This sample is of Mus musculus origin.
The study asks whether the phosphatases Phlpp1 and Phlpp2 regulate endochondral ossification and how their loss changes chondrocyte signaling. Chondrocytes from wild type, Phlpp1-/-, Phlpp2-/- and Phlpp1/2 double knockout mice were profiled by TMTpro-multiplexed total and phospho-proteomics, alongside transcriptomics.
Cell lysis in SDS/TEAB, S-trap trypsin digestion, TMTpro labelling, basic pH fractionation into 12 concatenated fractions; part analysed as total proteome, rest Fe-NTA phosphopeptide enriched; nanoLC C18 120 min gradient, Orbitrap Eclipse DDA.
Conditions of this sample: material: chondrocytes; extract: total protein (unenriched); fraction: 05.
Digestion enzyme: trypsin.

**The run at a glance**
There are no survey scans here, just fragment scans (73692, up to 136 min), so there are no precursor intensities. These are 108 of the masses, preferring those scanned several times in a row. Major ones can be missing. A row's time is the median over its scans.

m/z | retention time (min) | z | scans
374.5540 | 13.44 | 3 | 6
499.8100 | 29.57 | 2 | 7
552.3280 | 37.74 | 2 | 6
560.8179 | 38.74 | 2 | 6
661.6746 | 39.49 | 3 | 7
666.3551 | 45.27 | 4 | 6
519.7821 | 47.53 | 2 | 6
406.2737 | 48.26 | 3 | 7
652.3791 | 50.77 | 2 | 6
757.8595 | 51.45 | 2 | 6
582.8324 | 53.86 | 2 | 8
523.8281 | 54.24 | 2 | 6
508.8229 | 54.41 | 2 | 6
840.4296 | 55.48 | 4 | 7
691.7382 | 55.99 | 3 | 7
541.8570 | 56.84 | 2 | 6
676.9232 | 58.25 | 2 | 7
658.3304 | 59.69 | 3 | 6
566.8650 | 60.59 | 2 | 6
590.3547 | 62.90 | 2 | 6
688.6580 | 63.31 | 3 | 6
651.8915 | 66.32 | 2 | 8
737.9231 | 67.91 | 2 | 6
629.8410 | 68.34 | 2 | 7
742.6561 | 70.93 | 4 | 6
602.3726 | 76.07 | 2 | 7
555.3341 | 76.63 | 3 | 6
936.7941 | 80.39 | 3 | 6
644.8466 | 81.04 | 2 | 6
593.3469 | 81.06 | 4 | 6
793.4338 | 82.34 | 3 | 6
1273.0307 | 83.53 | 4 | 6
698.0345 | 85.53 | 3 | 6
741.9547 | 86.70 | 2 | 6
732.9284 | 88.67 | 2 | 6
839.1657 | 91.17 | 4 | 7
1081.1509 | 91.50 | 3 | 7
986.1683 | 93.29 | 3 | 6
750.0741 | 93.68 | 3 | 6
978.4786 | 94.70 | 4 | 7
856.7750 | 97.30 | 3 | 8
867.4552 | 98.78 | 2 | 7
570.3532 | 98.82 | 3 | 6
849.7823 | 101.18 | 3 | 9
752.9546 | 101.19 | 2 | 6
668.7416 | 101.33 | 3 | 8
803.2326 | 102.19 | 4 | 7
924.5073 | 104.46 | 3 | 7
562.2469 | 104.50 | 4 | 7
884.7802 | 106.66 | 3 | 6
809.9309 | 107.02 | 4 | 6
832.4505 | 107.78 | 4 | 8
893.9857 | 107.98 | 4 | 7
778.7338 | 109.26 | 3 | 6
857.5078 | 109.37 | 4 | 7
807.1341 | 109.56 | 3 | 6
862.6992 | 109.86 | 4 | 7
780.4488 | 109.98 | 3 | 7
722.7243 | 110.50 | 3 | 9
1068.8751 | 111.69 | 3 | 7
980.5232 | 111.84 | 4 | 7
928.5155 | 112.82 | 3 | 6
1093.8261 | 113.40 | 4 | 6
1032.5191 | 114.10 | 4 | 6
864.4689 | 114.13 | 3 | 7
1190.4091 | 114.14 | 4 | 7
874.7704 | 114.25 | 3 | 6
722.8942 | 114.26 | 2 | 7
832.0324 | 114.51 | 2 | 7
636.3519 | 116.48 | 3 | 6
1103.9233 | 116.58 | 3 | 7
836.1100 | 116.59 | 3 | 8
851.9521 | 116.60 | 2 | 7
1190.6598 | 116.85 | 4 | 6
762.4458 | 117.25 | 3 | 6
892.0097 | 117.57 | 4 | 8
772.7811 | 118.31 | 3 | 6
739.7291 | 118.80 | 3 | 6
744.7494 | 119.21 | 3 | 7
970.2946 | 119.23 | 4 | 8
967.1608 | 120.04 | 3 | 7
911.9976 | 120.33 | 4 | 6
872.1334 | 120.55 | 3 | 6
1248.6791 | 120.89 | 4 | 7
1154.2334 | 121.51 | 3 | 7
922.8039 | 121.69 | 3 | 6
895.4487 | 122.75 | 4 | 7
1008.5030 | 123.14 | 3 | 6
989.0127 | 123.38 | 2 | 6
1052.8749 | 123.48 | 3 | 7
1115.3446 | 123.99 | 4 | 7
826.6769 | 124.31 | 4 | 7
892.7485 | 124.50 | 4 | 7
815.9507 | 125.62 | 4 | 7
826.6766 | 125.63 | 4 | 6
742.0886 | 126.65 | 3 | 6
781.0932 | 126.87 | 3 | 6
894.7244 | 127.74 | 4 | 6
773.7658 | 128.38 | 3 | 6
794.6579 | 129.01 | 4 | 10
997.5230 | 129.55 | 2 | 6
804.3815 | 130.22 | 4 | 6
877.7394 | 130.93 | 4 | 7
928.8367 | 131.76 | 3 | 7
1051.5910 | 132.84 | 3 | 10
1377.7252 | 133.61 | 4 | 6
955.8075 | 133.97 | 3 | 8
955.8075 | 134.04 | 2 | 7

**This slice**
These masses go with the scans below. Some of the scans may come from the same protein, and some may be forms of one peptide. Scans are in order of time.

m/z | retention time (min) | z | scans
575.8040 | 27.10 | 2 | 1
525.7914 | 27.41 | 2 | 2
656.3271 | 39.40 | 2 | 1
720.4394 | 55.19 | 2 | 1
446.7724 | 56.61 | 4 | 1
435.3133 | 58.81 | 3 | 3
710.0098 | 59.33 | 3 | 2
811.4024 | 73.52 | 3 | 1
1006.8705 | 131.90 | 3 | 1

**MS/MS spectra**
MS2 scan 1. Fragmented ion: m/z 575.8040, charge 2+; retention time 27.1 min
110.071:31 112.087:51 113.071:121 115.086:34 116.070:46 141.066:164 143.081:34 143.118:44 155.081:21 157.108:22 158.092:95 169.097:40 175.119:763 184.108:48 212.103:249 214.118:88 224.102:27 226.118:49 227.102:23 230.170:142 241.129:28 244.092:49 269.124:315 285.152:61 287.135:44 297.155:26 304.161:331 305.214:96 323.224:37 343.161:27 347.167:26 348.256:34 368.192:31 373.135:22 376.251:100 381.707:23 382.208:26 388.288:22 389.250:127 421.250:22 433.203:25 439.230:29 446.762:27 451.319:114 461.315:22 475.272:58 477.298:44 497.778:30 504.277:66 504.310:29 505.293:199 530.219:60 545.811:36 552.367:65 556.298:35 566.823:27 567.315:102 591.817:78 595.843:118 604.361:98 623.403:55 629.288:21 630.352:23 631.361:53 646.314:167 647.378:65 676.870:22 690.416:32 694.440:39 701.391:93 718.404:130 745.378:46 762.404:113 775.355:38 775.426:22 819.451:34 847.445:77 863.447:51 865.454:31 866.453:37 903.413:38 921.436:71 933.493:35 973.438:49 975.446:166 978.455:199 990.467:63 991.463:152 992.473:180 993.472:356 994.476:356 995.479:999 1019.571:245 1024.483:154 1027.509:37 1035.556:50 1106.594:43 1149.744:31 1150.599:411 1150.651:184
Matched peaks: y1 at 175.119, y2 at 304.161, y3 at 433.203, y5 at 646.314, y6 at 775.355, b1 at 376.251, b2 at 505.293, b3 at 604.361, b4 at 718.404, b5 at 847.445, y1-H2O at 157.108, y1-NH3 at 158.092, y2-NH3 at 287.135, y4-NH3 at 530.219, y5-NH3 at 629.288, a1 at 348.256, a2 at 477.298, a5 at 819.451, prec at 1150.599, int. EVN at 343.161, int. NEE at 373.135, immonium R-NH3 at 112.087, cleaved tag at 305.214
Match: (+304.21)-AEVNEER (confidence 0.98)
From: Terminal uridylyltransferase 7 (Tut7, Q5BLK4)

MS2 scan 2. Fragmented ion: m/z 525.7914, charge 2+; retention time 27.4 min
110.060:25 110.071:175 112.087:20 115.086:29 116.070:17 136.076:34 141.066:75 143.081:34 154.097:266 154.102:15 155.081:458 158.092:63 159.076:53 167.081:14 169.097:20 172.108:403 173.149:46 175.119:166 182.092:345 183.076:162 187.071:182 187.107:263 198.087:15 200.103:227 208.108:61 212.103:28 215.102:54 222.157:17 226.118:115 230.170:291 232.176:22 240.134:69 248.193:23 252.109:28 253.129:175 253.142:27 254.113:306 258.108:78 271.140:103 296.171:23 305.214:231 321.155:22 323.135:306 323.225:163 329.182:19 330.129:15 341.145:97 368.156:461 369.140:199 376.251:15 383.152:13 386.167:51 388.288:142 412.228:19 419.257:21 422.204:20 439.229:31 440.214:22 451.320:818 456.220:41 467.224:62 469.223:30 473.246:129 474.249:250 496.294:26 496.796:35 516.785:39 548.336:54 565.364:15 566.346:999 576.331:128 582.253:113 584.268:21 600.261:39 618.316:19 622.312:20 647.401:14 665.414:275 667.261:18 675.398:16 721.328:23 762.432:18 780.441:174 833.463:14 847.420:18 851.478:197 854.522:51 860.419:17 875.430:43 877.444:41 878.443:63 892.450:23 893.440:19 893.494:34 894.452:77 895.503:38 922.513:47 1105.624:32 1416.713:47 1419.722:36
Matched peaks: y1 at 451.320, y2 at 566.346, y3 at 665.414, y4 at 780.441, y5 at 851.478, y6 at 922.513, b2 at 200.103, b3 at 271.140, b4 at 386.167, b6 at 600.261, y2-H2O at 548.336, y3-H2O at 647.401, y4-H2O at 762.432, y5-H2O at 833.463, b2-H2O at 182.092, b2-NH3 at 183.076, b3-H2O at 253.129, b3-NH3 at 254.113, b4-H2O at 368.156, b4-NH3 at 369.140, b5-H2O at 467.224, b6-H2O at 582.253, a2 at 172.108, prec-H2O++ at 516.785, int. AA-CO at 115.086, int. AA at 143.081, int. AD-CO at 159.076, int. AD at 187.071, int. DV-CO at 187.107, int. DV at 215.102, int. AAD at 258.108, int. DVD at 330.129, cleaved tag at 305.214
Match: QAADVDK(+304.21) (confidence 0.99)
From: Flavin reductase (NADPH) (Blvrb, Q923D2)

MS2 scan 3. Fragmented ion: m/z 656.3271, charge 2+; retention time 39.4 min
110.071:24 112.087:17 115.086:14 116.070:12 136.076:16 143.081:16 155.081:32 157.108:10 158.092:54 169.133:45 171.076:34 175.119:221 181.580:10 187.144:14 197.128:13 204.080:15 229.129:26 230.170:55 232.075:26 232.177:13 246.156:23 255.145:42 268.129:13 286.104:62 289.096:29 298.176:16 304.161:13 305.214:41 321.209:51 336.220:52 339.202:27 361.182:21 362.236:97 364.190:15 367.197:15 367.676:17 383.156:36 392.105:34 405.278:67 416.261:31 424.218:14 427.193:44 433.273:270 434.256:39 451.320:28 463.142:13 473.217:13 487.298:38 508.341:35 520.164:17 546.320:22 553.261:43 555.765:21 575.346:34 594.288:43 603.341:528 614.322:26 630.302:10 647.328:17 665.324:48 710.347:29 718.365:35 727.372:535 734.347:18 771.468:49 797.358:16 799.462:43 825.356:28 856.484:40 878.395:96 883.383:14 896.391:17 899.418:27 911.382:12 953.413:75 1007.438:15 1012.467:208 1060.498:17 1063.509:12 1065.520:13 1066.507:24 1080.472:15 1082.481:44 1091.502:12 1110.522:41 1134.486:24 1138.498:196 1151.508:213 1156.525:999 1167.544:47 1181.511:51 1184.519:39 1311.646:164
Matched peaks: y1 at 175.119, y2 at 246.156, y4 at 416.261, y5 at 487.298, y6 at 647.328, y7 at 718.365, y8 at 878.395, b1 at 434.256, b2 at 594.288, b3 at 665.324, b4 at 825.356, b5 at 896.391, b6 at 953.413, y1-H2O at 157.108, y1-NH3 at 158.092, y2-NH3 at 229.129, y6-NH3 at 630.302, a4 at 797.358, prec at 1311.646, immonium R-NH3 at 112.087, cleaved tag at 305.214
Match: (+304.21)-EC(+57.02)AC(+57.02)AGLAR (confidence 0.90)
From: HEAT repeat-containing protein 3 (Heatr3, Q8BQM4)

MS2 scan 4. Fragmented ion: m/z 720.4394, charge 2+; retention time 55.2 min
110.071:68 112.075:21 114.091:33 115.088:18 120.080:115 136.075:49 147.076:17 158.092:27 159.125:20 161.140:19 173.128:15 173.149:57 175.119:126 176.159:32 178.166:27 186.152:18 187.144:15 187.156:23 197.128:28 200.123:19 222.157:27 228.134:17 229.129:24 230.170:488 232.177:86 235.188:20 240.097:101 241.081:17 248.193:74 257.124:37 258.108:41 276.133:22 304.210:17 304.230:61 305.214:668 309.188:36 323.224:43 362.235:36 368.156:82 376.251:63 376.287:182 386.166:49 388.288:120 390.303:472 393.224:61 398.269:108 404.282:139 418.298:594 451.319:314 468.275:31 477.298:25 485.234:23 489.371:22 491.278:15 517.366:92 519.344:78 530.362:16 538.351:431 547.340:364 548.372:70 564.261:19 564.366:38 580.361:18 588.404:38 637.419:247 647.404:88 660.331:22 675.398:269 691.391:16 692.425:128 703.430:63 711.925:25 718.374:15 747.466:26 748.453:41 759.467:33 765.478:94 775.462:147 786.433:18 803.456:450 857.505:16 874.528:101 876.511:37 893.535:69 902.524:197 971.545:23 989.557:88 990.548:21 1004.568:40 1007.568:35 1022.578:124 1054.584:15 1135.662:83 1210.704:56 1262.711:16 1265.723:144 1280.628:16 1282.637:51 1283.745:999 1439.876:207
Matched peaks: y1 at 451.319, y2 at 538.351, y3 at 637.419, y4 at 765.478, y5 at 893.535, y6 at 1022.578, b1 at 418.298, b2 at 547.340, b3 at 675.398, b4 at 803.456, b5 at 902.524, b6 at 989.557, y4-H2O at 747.466, y4-NH3 at 748.453, y5-NH3 at 876.511, y6-H2O at 1004.568, b4-NH3 at 786.433, b6-H2O at 971.545, a1 at 390.303, a2 at 519.344, a3 at 647.404, a4 at 775.462, a5 at 874.528, prec-NH3++ at 711.925, prec at 1439.876, int. QV at 228.134, int. QQ-CO at 229.129, int. EQ-H2O at 240.097, int. QQ at 257.124, int. EQ at 258.108, int. EQQ-H2O at 368.156, int. EQQ at 386.166, int. EQQV at 485.234, cleaved tag at 305.214
Match: (+304.21)-IEQQVSK(+304.21) (confidence 0.99)
From: Sphingosine-1-phosphate lyase 1 (Sgpl1, Q8R0X7)

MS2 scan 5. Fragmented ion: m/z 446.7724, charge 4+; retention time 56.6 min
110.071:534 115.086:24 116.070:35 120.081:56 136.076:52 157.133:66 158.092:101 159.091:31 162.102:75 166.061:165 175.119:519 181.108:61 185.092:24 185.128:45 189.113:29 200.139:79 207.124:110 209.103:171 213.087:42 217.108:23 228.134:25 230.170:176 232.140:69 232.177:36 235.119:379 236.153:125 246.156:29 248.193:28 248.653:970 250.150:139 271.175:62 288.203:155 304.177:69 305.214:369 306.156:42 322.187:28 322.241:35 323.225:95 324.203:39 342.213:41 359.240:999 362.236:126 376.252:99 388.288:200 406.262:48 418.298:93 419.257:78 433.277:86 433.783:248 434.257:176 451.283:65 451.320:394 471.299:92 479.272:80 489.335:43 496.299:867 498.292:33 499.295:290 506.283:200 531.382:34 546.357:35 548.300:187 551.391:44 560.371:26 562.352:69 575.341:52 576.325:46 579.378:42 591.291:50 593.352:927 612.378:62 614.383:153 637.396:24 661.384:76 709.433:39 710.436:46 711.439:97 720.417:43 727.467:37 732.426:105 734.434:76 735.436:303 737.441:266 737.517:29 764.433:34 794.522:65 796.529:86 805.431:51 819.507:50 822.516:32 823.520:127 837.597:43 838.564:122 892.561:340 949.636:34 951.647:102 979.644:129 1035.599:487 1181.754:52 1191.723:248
Matched peaks: y1 at 175.119, y2 at 288.203, y3 at 359.240, y4 at 496.299, y4++ at 248.653, y5 at 593.352, y7 at 805.431, b1 at 434.257, b2++ at 433.783, b3 at 979.644, b5 at 1191.723, y1-NH3 at 158.092, y2-NH3 at 271.175, y3-NH3 at 342.213, y4-NH3 at 479.272, y5-NH3 at 576.325, a1 at 406.262, a2 at 838.564, a3 at 951.647, int. AL-CO at 157.133, int. HA-CO at 181.108, int. PD-CO at 185.092, int. AL at 185.128, int. PH-CO at 207.124, int. HA at 209.103, int. PD at 213.087, int. PH at 235.119, int. PHA at 306.156, int. HAL at 322.187, immonium H at 110.071, cleaved tag at 305.214
Match: (+304.21)-EK(+304.21)IPDPHALR (confidence 0.99)
From: Oxaloacetate tautomerase FAHD1, mitochondrial (Fahd1, Q8R0F8)

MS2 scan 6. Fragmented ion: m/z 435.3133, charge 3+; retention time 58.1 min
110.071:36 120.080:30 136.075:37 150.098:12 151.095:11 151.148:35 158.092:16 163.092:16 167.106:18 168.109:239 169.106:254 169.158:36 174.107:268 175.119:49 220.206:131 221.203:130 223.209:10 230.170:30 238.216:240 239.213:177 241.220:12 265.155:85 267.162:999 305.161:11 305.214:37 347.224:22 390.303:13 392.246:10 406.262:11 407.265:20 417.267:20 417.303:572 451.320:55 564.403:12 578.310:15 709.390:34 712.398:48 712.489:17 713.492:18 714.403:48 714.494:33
Matched peaks: no assignments
Match: no peptide assigned

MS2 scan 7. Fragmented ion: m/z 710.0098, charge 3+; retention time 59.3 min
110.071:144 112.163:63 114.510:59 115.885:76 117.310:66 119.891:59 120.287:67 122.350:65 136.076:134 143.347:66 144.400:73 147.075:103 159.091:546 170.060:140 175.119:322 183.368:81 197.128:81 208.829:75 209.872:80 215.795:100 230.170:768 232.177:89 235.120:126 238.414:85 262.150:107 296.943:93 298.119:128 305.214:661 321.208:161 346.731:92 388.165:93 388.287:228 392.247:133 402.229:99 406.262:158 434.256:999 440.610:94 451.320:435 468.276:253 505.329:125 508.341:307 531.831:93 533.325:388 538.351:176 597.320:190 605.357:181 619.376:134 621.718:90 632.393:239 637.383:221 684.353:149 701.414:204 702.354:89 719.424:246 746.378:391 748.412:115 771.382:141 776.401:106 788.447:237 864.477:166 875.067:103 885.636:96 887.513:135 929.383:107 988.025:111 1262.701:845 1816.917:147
Matched peaks: y1 at 451.320, y2 at 508.341, y3 at 637.383, b1 at 434.256, b2 at 597.320, b3 at 684.353, b4 at 771.382, y3-H2O at 619.376, y4-NH3 at 748.412, a1 at 406.262, immonium Y at 136.076, immonium W at 159.091, cleaved tag at 305.214
Match: (+304.21)-EYSSM(+15.99)DGSWQEGK(+304.21) (confidence 0.99)
From: Sphingosine-1-phosphate lyase 1 (Sgpl1, Q8R0X7)

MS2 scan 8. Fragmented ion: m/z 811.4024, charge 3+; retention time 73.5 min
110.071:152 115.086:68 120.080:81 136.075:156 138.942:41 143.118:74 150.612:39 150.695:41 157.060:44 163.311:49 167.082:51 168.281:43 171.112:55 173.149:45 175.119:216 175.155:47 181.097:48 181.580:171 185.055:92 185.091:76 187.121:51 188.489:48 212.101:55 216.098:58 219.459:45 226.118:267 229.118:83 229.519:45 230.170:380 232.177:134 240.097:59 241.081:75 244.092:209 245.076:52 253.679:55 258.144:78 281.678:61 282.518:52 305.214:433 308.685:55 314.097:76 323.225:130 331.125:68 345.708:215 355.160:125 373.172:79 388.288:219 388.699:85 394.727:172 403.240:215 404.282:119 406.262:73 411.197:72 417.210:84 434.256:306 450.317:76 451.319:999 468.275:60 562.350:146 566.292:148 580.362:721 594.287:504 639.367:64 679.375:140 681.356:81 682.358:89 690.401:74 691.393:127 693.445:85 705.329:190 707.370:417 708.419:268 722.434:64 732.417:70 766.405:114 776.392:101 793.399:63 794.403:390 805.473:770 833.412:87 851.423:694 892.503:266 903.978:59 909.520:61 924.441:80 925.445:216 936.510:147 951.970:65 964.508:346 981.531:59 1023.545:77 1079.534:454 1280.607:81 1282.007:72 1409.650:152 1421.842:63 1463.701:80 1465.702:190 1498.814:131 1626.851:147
Matched peaks: y1 at 451.319, y2 at 580.362, y3 at 708.419, y4 at 805.473, y4++ at 403.240, y5 at 892.503, y6 at 1023.545, b1 at 434.256, b2 at 594.287, b3 at 707.370, b4 at 794.403, b5 at 851.423, b6 at 964.508, b7 at 1079.534, b9 at 1280.607, b10 at 1409.650, y2-H2O at 562.350, y2-H2O++ at 281.678, y3-NH3 at 691.393, y3-H2O++ at 345.708, y4-NH3++ at 394.727, b4-H2O at 776.392, b5-H2O at 833.412, a1 at 406.262, a2 at 566.292, a3 at 679.375, a4 at 766.405, a6 at 936.510, int. GL-CO at 143.118, int. SP-H2O at 167.082, int. GL at 171.112, int. SP at 185.091, int. NE-CO at 216.098, int. PQ at 226.118, int. LD at 229.118, int. NE at 244.092, int. LSG at 258.144, int. SNE at 331.125, int. PQE at 355.160, int. SGLD at 373.172, cleaved tag at 305.214
Match: (+304.21)-EC(+57.02)LSGLDSNEMSPQEK(+304.21) (confidence 0.99)
From: HEAT repeat-containing protein 3 (Heatr3, Q8BQM4)

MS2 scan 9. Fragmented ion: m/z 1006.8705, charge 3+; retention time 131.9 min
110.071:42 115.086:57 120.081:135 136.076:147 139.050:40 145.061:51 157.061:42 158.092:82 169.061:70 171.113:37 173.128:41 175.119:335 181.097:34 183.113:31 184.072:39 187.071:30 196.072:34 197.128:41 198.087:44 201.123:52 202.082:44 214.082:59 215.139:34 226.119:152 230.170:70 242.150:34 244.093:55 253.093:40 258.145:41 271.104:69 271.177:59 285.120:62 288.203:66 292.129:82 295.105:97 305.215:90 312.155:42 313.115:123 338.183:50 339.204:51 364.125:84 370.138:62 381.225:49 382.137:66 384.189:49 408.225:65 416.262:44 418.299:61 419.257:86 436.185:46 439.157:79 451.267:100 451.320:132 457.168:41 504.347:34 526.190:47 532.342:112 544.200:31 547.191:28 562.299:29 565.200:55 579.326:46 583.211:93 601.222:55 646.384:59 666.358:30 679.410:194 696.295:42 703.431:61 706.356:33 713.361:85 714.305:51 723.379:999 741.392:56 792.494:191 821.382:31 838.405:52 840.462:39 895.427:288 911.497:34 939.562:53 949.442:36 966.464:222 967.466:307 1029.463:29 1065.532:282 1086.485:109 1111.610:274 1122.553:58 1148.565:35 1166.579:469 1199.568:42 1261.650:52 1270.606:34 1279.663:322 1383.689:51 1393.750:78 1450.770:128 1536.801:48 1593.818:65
Matched peaks: y1 at 175.119, y2 at 338.183, y3 at 451.267, y5 at 713.361, y8 at 1029.463, y9 at 1086.485, y10 at 1199.568, y11 at 1270.606, y12 at 1383.689, b1 at 419.257, b2 at 532.342, b3 at 679.410, b4 at 792.494, b5 at 939.562, b7 at 1111.610, y1-NH3 at 158.092, a2 at 504.347, int. ALG at 242.150, int. LGS at 258.145, int. PQL at 339.204, immonium F at 120.081, immonium Y at 136.076, cleaved tag at 305.215
Match: (+304.21)-NIFIFGDPQLSVIALGSNDFDIYR (confidence 0.99)
From: Sphingosine-1-phosphate lyase 1 (Sgpl1, Q8R0X7)

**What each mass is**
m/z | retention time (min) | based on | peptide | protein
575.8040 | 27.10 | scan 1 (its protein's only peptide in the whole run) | (+304.21)-AEVNEER | Tut7 (rests on one peptide)
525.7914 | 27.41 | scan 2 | QAADVDK(+304.21) | Blvrb
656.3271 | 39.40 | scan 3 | (+304.21)-EC(+57.02)AC(+57.02)AGLAR | Heatr3
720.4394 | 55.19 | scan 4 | (+304.21)-IEQQVSK(+304.21) | Sgpl1
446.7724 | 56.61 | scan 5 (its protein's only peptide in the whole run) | (+304.21)-EK(+304.21)IPDPHALR | Fahd1 (rests on one peptide)
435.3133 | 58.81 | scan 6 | unlabelled | -
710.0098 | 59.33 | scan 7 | (+304.21)-EYSSM(+15.99)DGSWQEGK(+304.21) | Sgpl1
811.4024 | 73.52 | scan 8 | (+304.21)-EC(+57.02)LSGLDSNEMSPQEK(+304.21) | Heatr3
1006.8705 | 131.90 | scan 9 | (+304.21)-NIFIFGDPQLSVIALGSNDFDIYR | Sgpl1

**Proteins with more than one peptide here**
- Scans 3 and 8: 2 peptides of HEAT repeat-containing protein 3 (Heatr3, Q8BQM4). These scans cover residues 56-64 and 133-148 of its 679 residues.
- Scans 4, 7 and 9: 3 peptides of Sphingosine-1-phosphate lyase 1 (Sgpl1, Q8R0X7). These scans cover residues 88-94, 132-144 and 439-462 of its 568 residues.